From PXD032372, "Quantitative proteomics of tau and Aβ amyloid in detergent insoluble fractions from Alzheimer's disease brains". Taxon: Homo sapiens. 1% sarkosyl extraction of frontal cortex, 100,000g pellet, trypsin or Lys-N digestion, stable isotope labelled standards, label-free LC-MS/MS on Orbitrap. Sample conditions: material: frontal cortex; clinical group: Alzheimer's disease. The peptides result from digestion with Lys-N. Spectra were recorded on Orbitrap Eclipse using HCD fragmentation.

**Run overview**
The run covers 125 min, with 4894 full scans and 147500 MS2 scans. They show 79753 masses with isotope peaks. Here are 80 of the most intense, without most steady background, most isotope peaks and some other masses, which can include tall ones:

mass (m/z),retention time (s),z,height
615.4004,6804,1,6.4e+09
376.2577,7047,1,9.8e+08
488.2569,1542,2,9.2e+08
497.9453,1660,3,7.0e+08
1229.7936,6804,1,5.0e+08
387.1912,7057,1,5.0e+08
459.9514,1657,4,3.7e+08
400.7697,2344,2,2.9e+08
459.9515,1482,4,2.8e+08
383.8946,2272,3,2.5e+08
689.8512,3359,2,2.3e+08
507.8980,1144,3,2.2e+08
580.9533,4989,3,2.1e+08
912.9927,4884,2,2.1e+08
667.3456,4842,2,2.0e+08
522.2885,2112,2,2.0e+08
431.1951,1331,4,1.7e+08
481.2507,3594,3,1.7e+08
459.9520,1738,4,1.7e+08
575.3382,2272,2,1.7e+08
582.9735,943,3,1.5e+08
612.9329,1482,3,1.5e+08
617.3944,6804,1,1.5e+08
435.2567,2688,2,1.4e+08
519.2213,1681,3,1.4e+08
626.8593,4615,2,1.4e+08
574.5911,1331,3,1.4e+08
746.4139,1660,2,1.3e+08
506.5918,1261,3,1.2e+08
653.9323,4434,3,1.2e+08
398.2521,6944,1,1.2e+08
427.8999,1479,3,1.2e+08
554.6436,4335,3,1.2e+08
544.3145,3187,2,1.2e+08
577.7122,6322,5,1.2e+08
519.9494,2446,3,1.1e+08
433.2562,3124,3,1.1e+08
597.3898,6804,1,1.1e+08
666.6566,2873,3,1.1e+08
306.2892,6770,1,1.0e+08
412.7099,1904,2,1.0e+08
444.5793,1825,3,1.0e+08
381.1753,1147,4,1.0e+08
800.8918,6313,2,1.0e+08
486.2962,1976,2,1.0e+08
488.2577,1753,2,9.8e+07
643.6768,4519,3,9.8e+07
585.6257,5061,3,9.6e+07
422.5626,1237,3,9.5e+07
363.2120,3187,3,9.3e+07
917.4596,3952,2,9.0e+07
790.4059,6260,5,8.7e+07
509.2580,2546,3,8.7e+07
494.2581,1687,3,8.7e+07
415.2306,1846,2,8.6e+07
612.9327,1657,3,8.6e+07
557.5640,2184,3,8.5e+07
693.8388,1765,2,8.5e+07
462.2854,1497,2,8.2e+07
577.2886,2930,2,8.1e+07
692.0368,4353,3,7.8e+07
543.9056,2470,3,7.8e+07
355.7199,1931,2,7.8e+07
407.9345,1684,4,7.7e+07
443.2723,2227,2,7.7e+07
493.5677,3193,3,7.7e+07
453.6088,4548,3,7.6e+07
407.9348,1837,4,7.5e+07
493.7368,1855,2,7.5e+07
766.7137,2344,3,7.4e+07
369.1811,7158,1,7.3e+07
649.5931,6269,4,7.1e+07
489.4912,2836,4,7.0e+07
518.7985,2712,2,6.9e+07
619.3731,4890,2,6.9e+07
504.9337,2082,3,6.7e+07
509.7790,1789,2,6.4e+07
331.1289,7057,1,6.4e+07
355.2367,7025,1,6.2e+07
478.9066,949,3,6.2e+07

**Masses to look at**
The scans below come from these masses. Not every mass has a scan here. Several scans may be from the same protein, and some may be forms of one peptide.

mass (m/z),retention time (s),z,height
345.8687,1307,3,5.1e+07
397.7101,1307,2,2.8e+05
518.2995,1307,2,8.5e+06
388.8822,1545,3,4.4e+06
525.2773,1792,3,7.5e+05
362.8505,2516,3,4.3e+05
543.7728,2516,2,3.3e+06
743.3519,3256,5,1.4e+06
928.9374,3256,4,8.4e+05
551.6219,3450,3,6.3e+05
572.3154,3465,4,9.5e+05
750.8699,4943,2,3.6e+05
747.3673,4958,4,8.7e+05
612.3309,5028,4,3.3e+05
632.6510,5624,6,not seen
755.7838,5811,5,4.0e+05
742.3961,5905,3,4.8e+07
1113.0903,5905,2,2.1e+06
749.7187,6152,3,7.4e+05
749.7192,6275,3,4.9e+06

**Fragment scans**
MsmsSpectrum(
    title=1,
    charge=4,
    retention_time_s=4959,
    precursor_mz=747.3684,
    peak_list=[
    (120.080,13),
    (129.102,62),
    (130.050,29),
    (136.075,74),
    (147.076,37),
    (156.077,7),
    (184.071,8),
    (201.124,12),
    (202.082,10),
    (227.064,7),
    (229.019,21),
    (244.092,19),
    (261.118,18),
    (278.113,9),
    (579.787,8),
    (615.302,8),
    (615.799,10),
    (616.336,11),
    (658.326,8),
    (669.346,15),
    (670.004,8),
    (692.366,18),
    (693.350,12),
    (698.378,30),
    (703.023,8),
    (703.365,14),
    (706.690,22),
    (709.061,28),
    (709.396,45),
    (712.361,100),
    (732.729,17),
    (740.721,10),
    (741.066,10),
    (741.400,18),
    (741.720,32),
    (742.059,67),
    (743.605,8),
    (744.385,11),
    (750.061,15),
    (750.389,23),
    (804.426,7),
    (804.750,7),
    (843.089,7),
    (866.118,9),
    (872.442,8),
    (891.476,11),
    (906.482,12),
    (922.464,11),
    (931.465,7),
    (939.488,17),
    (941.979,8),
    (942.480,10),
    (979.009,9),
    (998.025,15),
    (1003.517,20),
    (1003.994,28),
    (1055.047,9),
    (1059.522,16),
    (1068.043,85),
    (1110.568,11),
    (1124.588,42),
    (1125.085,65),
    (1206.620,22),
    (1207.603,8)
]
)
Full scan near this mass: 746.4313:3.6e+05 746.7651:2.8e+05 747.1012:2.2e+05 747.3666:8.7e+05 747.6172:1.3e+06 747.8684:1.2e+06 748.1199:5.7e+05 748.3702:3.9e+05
Top candidate: KYEASILTHDSSIRYLQEIYNSNNQ (0.90)
Fragment ions: 130.050 y1-NH3; 136.075 Imm-Y; 147.076 y1; 184.071 int NS-H2O; 201.124 int SI; 202.082 int NS; 244.092 y2-NH3; 261.118 y2; 278.113 int YN; 579.787 b10^2; 669.346 b17^3; 692.366 b6; 712.361 b18^3; 750.061 b19^3; 750.389 b19^3 M+1; 804.426 b20^3; 906.482 b8; 939.488 b16^2; 1003.517 b17^2; 1059.522 b18-NH3^2; 1068.043 b18^2; 1124.588 b19^2; 1125.085 b19^2 M+1

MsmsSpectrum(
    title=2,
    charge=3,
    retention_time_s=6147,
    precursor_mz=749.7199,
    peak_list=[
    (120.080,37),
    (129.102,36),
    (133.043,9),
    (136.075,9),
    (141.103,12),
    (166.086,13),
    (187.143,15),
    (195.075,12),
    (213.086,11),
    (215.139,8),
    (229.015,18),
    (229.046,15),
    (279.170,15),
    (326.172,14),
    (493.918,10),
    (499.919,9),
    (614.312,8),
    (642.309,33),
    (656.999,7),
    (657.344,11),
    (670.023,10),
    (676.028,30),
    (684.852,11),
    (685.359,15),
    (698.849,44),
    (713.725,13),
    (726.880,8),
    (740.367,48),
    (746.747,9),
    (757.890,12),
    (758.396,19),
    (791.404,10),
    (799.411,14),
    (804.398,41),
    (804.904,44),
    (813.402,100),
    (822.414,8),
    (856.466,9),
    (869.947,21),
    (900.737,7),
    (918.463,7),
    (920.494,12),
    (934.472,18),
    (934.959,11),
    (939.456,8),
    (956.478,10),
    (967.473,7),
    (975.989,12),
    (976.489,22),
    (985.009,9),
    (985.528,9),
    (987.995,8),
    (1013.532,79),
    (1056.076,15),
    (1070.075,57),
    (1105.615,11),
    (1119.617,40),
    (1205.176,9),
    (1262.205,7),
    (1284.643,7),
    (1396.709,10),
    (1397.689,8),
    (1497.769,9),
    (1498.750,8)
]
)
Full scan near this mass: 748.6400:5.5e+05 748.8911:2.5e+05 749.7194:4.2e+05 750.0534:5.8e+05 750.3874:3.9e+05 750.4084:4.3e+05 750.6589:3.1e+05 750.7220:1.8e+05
Top candidate: KE(+57.02)VFTRFC(+57.02)TGLTQIETLF (0.35); alternatively none of these (0.65)
Fragment ions: 120.080 Imm-F; 133.043 Imm-C(cam); 166.086 y1; 187.143 int LT-CO; 215.139 int LT; 279.170 y2; 642.309 b10^2; 698.849 b11^2; 740.367 b12-H2O^2; 804.398 b13-H2O^2; 804.904 b13-NH3^2; 813.402 b13^2; 869.947 b14^2; 934.472 b15^2; 975.989 b16-H2O^2; 976.489 b16-NH3^2; 985.009 b16^2; 1396.709 b11; 1497.769 b12

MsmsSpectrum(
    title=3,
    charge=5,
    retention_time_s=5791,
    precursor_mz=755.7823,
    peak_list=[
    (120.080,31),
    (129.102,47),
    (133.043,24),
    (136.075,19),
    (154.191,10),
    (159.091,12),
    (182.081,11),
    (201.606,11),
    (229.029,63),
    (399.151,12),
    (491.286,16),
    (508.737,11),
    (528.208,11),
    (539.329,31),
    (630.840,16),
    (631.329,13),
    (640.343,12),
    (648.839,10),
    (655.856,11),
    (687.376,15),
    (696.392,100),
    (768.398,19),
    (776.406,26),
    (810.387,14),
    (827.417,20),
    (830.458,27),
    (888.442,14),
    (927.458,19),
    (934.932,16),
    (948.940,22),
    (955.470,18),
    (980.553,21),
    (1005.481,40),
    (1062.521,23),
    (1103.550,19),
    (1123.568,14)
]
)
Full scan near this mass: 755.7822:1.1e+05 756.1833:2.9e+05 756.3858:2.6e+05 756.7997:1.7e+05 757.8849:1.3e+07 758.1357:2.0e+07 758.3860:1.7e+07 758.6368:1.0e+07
Top candidate: KSKDYEFMWNPHLGYILTC(+57.02)PSNLGTGLRAGVHI (0.60); alternatively none of these (0.40)
Fragment ions: 120.080 Imm-F; 133.043 Imm-C(cam); 136.075 Imm-Y; 159.091 Imm-W; 491.286 int YILT; 696.392 y14^2; 776.406 y15^2; 948.940 b15^2; 1005.481 b16^2; 1103.550 b18-H2O^2

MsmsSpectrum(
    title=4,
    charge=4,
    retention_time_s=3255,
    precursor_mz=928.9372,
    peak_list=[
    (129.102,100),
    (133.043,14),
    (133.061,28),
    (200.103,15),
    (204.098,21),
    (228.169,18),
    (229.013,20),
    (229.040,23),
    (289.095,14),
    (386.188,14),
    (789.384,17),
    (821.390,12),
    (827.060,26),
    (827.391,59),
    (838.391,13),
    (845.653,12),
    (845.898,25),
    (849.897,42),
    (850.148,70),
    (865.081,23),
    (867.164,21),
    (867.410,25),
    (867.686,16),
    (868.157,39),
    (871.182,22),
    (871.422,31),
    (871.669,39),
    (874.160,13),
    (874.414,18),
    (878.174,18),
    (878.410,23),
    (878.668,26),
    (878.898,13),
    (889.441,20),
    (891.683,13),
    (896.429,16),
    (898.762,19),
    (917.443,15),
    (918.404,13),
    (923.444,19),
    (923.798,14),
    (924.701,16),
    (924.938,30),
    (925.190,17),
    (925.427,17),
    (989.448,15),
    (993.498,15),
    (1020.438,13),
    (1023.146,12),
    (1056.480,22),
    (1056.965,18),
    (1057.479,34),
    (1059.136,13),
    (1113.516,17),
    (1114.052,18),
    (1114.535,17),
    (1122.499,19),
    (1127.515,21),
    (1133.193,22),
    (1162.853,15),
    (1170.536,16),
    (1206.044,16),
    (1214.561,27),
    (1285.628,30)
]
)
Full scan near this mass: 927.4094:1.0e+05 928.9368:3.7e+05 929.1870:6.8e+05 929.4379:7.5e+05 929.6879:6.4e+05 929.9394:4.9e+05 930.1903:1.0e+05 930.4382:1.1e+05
Top candidate: KVAQLEAQC(+57.02)QEPC(+57.02)KDTVQIHDITGKDC(+57.02)QDIAN (0.90)
Fragment ions: 133.043 Imm-C(cam); 133.061 y1; 204.098 y2; 228.169 b2; 827.060 b21^3; 827.391 b14-NH3^2; 917.443 b24^3; 1020.438 y9; 1114.052 b19^2; 1170.536 b30^3; 1206.044 y21-NH3^2; 1214.561 y21^2; 1285.628 b11

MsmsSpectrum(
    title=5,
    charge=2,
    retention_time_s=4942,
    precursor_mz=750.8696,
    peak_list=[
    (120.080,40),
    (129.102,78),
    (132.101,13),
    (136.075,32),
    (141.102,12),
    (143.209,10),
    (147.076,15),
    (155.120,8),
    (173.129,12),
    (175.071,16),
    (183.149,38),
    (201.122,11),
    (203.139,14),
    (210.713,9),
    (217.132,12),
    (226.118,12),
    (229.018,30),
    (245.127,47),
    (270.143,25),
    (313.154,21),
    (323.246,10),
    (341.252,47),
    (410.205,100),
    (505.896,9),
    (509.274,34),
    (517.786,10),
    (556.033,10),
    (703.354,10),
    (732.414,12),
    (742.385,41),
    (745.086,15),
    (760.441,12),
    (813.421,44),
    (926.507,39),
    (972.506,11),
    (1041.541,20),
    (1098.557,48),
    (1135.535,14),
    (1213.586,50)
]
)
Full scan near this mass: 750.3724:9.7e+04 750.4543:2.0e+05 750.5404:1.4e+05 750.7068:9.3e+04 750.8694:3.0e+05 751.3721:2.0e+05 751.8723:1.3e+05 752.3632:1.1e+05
Top candidate: SSLDGDLAGRYYAL (0.99)
Fragment ions: 132.101 y1; 136.075 Imm-Y; 147.076 a2; 175.071 b2; 203.139 y2; 270.143 b3-H2O; 742.385 y6; 813.421 y7; 926.507 y8; 1041.541 y9; 1098.557 y10; 1135.535 b11; 1213.586 y11

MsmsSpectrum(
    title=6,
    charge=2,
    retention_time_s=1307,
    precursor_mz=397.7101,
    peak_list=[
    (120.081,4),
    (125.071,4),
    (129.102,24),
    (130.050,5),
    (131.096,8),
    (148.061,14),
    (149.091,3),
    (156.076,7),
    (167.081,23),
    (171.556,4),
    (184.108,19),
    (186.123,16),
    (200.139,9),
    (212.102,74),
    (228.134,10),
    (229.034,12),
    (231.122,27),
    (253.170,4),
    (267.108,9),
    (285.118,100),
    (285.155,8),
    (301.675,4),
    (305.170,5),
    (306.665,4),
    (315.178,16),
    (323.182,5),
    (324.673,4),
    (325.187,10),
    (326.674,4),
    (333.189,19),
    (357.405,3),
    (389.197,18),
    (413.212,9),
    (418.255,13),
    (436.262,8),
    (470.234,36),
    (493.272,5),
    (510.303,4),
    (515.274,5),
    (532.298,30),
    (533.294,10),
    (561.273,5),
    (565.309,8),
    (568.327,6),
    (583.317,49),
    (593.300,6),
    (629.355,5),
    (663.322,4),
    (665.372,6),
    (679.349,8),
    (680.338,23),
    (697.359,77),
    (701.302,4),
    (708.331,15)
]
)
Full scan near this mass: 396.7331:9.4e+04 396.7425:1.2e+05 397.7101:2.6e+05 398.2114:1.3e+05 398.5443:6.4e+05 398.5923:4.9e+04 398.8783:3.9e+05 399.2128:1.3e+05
Top candidate: PNLGKHE (0.99)
Fragment ions: 130.050 y1-H2O; 148.061 y1; 184.108 a2; 186.123 int GK; 200.139 int NL-CO; 212.102 b2; 228.134 int NL; 267.108 y2-H2O; 285.118 y2; 285.155 int NLG; 315.178 b6-H2O^2; 323.182 int GKH; 325.187 b3; 389.197 precursor-NH3^2; 413.212 y3; 436.262 int LGKH; 470.234 y4; 493.272 b5-NH3; 510.303 b5; 565.309 y5-H2O; 583.317 y5; 629.355 b6-H2O; 679.349 y6-H2O; 680.338 y6-NH3; 697.359 y6

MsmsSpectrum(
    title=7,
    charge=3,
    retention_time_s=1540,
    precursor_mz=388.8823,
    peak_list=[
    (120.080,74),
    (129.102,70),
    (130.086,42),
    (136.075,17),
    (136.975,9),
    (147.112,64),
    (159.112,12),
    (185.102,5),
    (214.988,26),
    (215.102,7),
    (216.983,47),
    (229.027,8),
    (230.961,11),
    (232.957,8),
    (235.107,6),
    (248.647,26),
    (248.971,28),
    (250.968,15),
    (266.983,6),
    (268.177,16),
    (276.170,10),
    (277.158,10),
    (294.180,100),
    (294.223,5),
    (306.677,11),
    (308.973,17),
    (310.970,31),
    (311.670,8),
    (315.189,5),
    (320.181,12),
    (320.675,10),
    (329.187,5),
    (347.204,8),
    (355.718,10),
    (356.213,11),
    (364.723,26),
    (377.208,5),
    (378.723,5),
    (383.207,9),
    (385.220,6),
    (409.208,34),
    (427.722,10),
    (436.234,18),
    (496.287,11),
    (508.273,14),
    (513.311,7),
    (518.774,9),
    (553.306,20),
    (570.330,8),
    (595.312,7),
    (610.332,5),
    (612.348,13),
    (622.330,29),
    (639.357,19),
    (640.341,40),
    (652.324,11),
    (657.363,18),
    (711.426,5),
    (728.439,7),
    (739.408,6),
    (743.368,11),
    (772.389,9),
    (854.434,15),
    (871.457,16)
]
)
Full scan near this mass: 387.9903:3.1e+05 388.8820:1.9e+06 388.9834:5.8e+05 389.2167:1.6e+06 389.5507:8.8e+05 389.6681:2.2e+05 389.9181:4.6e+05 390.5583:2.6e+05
Top candidate: KRLDGSVDFK (0.99)
Fragment ions: 120.080 Imm-F; 129.102 y1-H2O; 130.086 y1-NH3; 147.112 y1; 215.102 int VD; 248.647 b4-NH3^2; 268.177 b2-NH3; 276.170 y2-H2O; 277.158 y2-NH3; 294.180 y2; 320.181 b6-H2O^2; 320.675 b6-NH3^2; 329.187 b6^2; 378.723 b7^2; 383.207 precursor-NH3^3; 385.220 int RLD; 409.208 y3; 427.722 b8-NH3^2; 436.234 b8^2; 496.287 b4-NH3; 508.273 y4; 513.311 b4; 518.774 y9^2; 553.306 b5-NH3; 570.330 b5; 595.312 y5; 639.357 b6-H2O; 640.341 b6-NH3; 652.324 y6; 657.363 b6; 739.408 b7-NH3; 854.434 b8-NH3; 871.457 b8

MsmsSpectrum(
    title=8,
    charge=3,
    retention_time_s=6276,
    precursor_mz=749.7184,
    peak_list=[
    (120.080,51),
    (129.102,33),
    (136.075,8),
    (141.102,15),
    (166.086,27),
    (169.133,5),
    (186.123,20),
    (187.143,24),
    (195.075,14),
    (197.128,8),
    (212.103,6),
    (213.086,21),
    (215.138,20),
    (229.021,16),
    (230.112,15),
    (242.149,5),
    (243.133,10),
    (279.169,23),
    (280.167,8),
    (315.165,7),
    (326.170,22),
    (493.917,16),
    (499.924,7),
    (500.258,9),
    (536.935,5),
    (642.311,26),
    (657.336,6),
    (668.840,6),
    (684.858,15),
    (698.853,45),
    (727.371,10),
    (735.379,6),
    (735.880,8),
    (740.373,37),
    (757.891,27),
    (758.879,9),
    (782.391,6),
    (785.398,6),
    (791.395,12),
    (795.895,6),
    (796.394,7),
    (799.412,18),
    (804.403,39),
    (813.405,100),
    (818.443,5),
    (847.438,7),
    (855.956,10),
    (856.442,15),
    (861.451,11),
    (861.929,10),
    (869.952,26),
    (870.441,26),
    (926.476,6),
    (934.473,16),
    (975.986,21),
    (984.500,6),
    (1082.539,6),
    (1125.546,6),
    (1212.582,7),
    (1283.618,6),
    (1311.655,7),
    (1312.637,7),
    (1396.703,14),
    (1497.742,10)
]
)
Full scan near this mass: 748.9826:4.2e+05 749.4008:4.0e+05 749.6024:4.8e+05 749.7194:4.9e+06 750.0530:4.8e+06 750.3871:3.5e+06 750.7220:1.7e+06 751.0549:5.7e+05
Top candidate: (+57.02)-KEVFTRFC(+57.02)TGLTQIETLF (0.30); alternatively K(+57.02)EVFTRFC(+57.02)TGLTQIETLF (0.30); alternatively KE(+57.02)VFTRFC(+57.02)TGLTQIETLF (0.25)
Fragment ions, assuming the first: 120.080 Imm-F; 166.086 y1; 186.123 b1; 187.143 int LT-CO; 197.128 int LT-H2O; 212.103 int TQ-H2O; 215.138 int LT; 230.112 int TQ; 242.149 int QI; 243.133 int IE; 279.169 y2; 315.165 b2; 642.311 b10^2; 698.853 b11^2; 740.373 b12-H2O^2; 804.403 b13-H2O^2; 813.405 b13^2; 818.443 b6; 869.952 b14^2; 934.473 b15^2; 975.986 b16-H2O^2; 1125.546 b8; 1283.618 b10; 1396.703 b11; 1497.742 b12

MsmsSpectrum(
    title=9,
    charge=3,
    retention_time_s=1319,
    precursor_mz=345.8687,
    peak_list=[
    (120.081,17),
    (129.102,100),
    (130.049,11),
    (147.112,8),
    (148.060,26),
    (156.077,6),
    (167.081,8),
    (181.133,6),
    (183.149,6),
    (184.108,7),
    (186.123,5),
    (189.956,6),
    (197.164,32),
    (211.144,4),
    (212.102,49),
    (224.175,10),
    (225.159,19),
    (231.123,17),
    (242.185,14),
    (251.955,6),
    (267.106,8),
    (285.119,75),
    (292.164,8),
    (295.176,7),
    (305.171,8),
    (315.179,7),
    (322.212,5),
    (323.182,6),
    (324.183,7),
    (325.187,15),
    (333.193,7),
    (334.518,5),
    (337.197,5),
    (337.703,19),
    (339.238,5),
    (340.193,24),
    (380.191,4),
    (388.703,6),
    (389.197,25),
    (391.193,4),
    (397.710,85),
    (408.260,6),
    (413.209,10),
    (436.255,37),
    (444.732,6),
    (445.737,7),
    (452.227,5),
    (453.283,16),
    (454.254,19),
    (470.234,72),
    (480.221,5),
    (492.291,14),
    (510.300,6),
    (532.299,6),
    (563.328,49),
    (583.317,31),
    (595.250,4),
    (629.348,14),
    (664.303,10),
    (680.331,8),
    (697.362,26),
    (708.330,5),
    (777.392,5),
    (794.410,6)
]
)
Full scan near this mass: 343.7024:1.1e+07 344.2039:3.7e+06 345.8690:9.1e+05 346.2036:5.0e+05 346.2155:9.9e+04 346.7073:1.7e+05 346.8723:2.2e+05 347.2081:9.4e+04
Relative to scan 6, the neutral mass is about 241.18 Da heavier. The two peak together, so the shorter may have broken off the longer in the ion source. The peaks in common include that scan's y1, y2, y3, y4, y5 and y6. Moved by the same mass: that scan's b2 to 453.283 (b4 here).
Top candidate: KLPNLGKHE (0.99)
Fragment ions: 130.049 y1-H2O; 148.060 y1; 183.149 int LP-CO; 184.108 int PN-CO; 186.123 int GK; 211.144 int LP; 212.102 int PN; 224.175 b2-H2O; 225.159 b2-NH3; 242.185 b2; 267.106 y2-H2O; 285.119 y2; 292.164 y5^2; 322.212 b3-NH3; 323.182 int GKH; 325.187 int LPN; 339.238 b3; 340.193 precursor-NH3^3; 388.703 y7-H2O^2; 389.197 y7-NH3^2; 397.710 y7^2; 413.209 y3; 436.255 b4-NH3; 445.737 y8-NH3^2; 452.227 y4-H2O; 453.283 b4; 454.254 y8^2; 470.234 y4; 510.300 int PNLGK; 583.317 y5; 680.331 y6-NH3; 697.362 y6; 777.392 y7-NH3; 794.410 y7

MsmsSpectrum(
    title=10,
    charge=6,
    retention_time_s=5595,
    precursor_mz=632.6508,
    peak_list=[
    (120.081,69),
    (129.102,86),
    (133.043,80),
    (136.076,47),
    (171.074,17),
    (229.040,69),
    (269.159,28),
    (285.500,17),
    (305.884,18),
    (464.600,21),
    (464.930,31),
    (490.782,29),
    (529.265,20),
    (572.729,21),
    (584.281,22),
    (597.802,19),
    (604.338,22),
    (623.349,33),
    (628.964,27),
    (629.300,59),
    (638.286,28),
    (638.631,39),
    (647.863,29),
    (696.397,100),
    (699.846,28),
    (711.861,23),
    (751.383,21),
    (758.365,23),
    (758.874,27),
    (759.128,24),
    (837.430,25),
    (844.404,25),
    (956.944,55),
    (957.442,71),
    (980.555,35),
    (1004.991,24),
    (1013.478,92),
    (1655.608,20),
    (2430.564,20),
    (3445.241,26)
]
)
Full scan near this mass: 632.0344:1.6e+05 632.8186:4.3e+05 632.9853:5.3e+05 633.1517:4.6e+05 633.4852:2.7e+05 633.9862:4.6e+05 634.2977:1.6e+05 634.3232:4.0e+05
Top candidate: KSKDYEFM(+15.99)WNPHLGYILTC(+57.02)PSNLGTGLRAGVHI (0.60); alternatively none of these (0.40)
Fragment ions: 120.081 Imm-F; 133.043 Imm-C(cam); 136.076 Imm-Y; 269.159 y2; 464.600 y14^3; 464.930 y14^3 M+1; 490.782 y10^2; 604.338 y12^2; 638.286 b15^3; 647.863 y13^2; 696.397 y14^2; 956.944 b15^2; 957.442 b15^2 M+1; 980.555 y10; 1013.478 b16^2

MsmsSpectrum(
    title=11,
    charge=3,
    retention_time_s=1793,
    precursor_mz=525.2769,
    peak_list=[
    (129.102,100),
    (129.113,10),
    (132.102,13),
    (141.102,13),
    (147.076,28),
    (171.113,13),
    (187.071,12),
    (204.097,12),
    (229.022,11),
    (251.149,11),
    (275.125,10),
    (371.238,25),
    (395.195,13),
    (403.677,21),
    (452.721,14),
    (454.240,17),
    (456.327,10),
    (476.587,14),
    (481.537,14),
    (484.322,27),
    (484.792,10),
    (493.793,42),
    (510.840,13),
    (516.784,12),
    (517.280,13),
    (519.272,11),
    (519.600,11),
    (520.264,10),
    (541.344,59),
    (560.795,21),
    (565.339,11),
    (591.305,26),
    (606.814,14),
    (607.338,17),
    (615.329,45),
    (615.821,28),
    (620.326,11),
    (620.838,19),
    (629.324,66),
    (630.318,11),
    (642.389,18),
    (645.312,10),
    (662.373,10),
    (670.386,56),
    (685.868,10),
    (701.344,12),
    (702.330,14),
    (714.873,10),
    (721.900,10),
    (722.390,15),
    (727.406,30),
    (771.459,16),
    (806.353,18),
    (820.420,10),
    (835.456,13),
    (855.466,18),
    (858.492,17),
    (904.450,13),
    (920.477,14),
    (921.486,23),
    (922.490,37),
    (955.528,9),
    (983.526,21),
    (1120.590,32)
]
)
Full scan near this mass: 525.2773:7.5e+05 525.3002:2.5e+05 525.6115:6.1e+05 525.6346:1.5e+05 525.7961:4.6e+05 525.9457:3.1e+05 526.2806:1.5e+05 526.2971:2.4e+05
Top candidate: RLTIGEGQQHHLGGA (0.99)
Fragment ions: 129.113 a1; 147.076 y2; 171.113 int IG; 187.071 int GE; 204.097 y3; 251.149 int HL; 275.125 int HH; 371.238 b3; 452.721 y9^2; 454.240 y5; 456.327 a4; 484.322 b4; 519.272 precursor-H2O^3; 519.600 precursor-NH3^3; 541.344 b5; 560.795 b10^2; 629.324 b11^2; 642.389 a6; 670.386 b6; 685.868 b12^2; 702.330 y7-NH3; 727.406 b7; 855.466 b8; 955.528 a9; 983.526 b9; 1120.590 b10

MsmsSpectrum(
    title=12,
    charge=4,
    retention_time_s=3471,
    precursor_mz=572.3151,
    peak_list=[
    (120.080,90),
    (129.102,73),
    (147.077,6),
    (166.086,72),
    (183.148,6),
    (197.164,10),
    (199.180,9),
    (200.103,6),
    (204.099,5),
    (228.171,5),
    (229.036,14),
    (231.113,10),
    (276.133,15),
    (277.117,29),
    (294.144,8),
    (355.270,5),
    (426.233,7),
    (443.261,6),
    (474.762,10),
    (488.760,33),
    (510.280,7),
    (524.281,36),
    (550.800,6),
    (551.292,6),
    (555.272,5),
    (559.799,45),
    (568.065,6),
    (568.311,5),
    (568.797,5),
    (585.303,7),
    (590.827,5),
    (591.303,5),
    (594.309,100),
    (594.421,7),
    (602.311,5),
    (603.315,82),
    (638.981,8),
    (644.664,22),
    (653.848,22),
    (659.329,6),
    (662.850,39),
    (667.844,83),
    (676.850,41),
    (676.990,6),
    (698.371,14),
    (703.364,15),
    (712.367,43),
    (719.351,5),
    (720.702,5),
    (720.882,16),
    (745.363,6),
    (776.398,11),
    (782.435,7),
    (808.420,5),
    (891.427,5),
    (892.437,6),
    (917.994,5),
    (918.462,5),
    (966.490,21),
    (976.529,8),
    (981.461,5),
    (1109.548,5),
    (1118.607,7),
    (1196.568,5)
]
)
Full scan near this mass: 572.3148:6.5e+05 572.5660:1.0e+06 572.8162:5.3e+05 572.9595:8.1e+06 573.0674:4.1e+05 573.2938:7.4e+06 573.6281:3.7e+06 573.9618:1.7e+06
Top candidate: KIIPFNRLTIGEGQQHHLGGA (0.90)
Fragment ions: 120.080 Imm-F; 147.077 y2; 204.099 y3; 355.270 b3; 568.065 precursor-NH3^4; 568.311 precursor-NH3^4 M+1; 591.303 y6; 644.664 y18^3; 719.351 y7; 966.490 y18^2; 976.529 b17-H2O^2

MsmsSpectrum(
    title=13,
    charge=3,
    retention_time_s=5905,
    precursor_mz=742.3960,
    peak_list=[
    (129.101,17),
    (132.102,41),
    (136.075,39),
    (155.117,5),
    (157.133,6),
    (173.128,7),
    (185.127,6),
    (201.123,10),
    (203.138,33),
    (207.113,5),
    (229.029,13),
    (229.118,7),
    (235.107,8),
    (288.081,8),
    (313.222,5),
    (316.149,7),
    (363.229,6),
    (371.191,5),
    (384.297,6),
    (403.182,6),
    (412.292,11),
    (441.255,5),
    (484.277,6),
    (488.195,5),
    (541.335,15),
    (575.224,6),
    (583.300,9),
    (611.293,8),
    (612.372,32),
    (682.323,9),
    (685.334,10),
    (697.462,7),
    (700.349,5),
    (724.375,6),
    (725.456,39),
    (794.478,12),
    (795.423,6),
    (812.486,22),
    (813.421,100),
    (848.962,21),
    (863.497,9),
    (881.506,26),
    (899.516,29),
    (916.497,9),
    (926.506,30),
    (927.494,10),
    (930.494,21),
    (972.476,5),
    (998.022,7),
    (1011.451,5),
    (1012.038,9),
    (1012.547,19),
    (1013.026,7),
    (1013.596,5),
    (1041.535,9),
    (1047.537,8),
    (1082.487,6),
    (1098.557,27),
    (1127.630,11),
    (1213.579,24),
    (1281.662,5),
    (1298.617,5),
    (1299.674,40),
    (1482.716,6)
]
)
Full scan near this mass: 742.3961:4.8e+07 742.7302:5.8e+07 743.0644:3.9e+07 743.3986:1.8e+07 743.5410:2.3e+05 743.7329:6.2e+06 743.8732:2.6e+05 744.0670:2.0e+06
Compared with scan 5, this peptide measures about 724.44 Da heavier. The peaks in common include that scan's y1, y2, y7, y8, y9, y10 and y11. Shifted by that mass: that scan's b2 to 899.516 (b9 here).
Top candidate: KLAVEALSSLDGDLAGRYYAL (0.99)
Fragment ions: 132.102 y1; 136.075 Imm-Y; 173.128 int LS-CO; 185.127 y2-H2O; 201.123 int LS; 203.138 y2; 207.113 int YA-CO; 229.118 int VE; 235.107 int YA; 288.081 int DGD; 313.222 b3; 316.149 int SLD; 363.229 b7^2; 371.191 int AVEA; 384.297 a4; 403.182 int SSLD; 412.292 b4; 441.255 b9-H2O^2; 541.335 b5; 612.372 b6; 697.462 a7; 725.456 b7; 794.478 b8-H2O; 812.486 b8; 813.421 y7; 848.962 b17^2; 881.506 b9-H2O; 899.516 b9; 926.506 y8; 930.494 b18^2; 1012.038 b19^2; 1012.547 b19^2 M+1; 1041.535 y9; 1047.537 b20^2; 1098.557 y10; 1127.630 b11; 1213.579 y11; 1281.662 b13-H2O; 1299.674 b13; 1482.716 y14-H2O

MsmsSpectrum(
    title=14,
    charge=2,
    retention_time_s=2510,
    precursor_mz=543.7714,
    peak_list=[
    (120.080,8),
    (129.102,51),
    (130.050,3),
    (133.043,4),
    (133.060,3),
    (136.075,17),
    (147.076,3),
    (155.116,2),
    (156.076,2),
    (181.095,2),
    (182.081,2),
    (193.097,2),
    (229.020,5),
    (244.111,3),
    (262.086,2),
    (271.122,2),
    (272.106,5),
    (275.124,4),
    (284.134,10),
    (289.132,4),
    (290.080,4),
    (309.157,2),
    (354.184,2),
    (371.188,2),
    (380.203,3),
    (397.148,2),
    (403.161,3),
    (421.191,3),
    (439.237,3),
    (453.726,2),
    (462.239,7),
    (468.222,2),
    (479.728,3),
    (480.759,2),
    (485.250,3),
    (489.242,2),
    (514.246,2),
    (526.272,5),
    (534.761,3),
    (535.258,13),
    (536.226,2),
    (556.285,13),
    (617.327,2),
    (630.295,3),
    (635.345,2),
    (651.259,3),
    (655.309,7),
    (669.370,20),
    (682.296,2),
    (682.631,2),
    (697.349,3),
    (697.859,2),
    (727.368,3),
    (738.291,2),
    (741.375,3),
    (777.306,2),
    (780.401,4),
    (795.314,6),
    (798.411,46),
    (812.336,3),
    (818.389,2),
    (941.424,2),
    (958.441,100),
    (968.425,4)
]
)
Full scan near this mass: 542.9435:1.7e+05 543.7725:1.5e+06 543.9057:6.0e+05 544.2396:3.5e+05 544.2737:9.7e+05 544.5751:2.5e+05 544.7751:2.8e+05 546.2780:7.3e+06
Top candidate: KC(+57.02)EIARFY (0.99)
Fragment ions: 120.080 Imm-F; 133.043 Imm-C(cam); 136.075 Imm-Y; 182.081 y1; 262.086 int C(+57.02)E-CO; 271.122 b2-H2O; 272.106 b2-NH3; 289.132 b2; 290.080 int C(+57.02)E; 371.188 b6-NH3^2; 403.161 int C(+57.02)EI; 468.222 y3-NH3; 479.728 y7^2; 485.250 y3; 534.761 precursor-H2O^2; 535.258 precursor-NH3^2; 556.285 y4; 669.370 y5; 741.375 b6-NH3; 780.401 y6-H2O; 798.411 y6; 941.424 y7-NH3; 958.441 y7

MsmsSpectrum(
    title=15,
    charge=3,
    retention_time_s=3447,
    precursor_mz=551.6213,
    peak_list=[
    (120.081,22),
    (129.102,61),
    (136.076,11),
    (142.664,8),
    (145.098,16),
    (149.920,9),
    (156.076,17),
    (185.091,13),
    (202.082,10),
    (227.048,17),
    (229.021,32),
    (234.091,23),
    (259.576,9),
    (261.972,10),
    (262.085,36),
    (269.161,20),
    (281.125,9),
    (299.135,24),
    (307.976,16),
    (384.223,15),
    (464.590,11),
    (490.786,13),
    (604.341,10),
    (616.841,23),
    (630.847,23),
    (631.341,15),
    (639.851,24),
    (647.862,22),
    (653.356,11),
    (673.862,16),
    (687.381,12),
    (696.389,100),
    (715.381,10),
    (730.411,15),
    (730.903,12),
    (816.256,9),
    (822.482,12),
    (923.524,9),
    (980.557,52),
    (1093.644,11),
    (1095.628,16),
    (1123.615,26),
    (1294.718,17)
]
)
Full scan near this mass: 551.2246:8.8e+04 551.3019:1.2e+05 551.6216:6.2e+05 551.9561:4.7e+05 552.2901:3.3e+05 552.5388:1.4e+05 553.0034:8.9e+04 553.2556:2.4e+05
Top candidate: TC(+57.02)PSNLGTGLRAGVHI (0.99)
Fragment ions: 234.091 a2; 262.085 b2; 269.161 y2; 281.125 int PSN-H2O; 299.135 int PSN; 490.786 y10^2; 604.341 y12^2; 647.862 y13^2; 687.381 y14-H2O^2; 696.389 y14^2; 822.482 y8; 923.524 y9; 980.557 y10; 1093.644 y11; 1294.718 y13

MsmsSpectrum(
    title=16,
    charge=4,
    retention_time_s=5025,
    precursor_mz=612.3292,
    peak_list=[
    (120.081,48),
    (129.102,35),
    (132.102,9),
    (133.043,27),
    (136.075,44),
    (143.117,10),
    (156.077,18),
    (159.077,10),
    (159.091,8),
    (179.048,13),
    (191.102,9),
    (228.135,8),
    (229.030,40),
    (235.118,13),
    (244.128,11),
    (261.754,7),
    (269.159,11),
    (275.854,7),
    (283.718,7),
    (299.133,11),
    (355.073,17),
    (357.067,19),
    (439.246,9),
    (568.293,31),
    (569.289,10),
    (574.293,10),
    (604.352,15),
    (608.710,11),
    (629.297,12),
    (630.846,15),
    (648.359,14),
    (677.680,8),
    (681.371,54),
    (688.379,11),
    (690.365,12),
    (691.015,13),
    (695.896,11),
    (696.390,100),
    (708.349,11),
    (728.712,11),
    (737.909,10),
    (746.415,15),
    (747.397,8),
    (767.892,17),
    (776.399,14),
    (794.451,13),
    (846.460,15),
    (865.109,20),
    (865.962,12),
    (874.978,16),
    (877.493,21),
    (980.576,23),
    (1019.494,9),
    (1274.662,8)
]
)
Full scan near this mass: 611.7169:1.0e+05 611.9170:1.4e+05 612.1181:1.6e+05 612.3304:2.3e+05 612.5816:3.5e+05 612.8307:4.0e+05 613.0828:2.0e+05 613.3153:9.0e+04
Against scan 15, the neutral mass is about 793.45 Da heavier. Shared peaks include that scan's y2, y10, y12^2 and y14^2.
Top candidate: PHLGYILTC(+57.02)PSNLGTGLRAGVHI (0.90)
Fragment ions: 132.102 y1; 133.043 Imm-C(cam); 136.075 Imm-Y; 228.135 int AGV; 235.118 b2; 269.159 y2; 299.133 int PSN; 439.246 b8-H2O^2; 568.293 b5; 604.352 y12^2; 681.371 b6; 696.390 y14^2; 767.892 y15-NH3^2; 776.399 y15^2; 794.451 b7; 877.493 b8-H2O; 980.576 y10

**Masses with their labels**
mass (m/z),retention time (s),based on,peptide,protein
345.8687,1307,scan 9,KLPNLGKHE,CKB
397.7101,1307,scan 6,PNLGKHE,CKB
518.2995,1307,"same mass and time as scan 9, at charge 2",KLPNLGKHE,CKB
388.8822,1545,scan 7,KRLDGSVDFK,FGG
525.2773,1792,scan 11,RLTIGEGQQHHLGGA,FGG
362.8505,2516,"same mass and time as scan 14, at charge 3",KC(+57.02)EIARFY,CORO1A (or a close relative)
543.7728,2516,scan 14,KC(+57.02)EIARFY,CORO1A (or a close relative)
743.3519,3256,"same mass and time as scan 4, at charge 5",KVAQLEAQC(+57.02)QEPC(+57.02)KDTVQIHDITGKDC(+57.02)QDIAN,FGG
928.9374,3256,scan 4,KVAQLEAQC(+57.02)QEPC(+57.02)KDTVQIHDITGKDC(+57.02)QDIAN,FGG
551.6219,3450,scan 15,TC(+57.02)PSNLGTGLRAGVHI,CKB (or a close relative)
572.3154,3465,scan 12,KIIPFNRLTIGEGQQHHLGGA,FGG
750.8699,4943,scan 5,SSLDGDLAGRYYAL,CKB
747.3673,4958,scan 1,KYEASILTHDSSIRYLQEIYNSNNQ,FGG
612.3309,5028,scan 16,PHLGYILTC(+57.02)PSNLGTGLRAGVHI,CKB
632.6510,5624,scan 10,KSKDYEFM(+15.99)WNPHLGYILTC(+57.02)PSNLGTGLRAGVHI (uncertain),"CKB, if the peptide is right"
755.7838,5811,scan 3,KSKDYEFMWNPHLGYILTC(+57.02)PSNLGTGLRAGVHI (uncertain),"CKB, if the peptide is right"
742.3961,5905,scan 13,KLAVEALSSLDGDLAGRYYAL,CKB
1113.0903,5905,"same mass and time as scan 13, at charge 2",KLAVEALSSLDGDLAGRYYAL,CKB
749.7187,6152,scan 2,KE(+57.02)VFTRFC(+57.02)TGLTQIETLF (only a guess),"CKB, if the peptide is right"
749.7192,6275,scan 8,(+57.02)-KEVFTRFC(+57.02)TGLTQIETLF (site uncertain),CKB

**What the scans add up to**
- Scans 1, 4, 7, 11 and 12: 5 peptides of Fibrinogen gamma chain (FGG, P02679). These scans cover residues 121-145, 153-184, 222-231 and 411-431 of its 453 residues.
- Scans 5, 6, 8, 9, 13, 15 and 16: 7 peptides of Creatine kinase B-type (CKB, P12277). These scans cover residues 156-176, 247-264 and 275-306 of its 381 residues. 1 of the peptides could also come from a close relative. Scans 2, 3 and 10 may belong here too.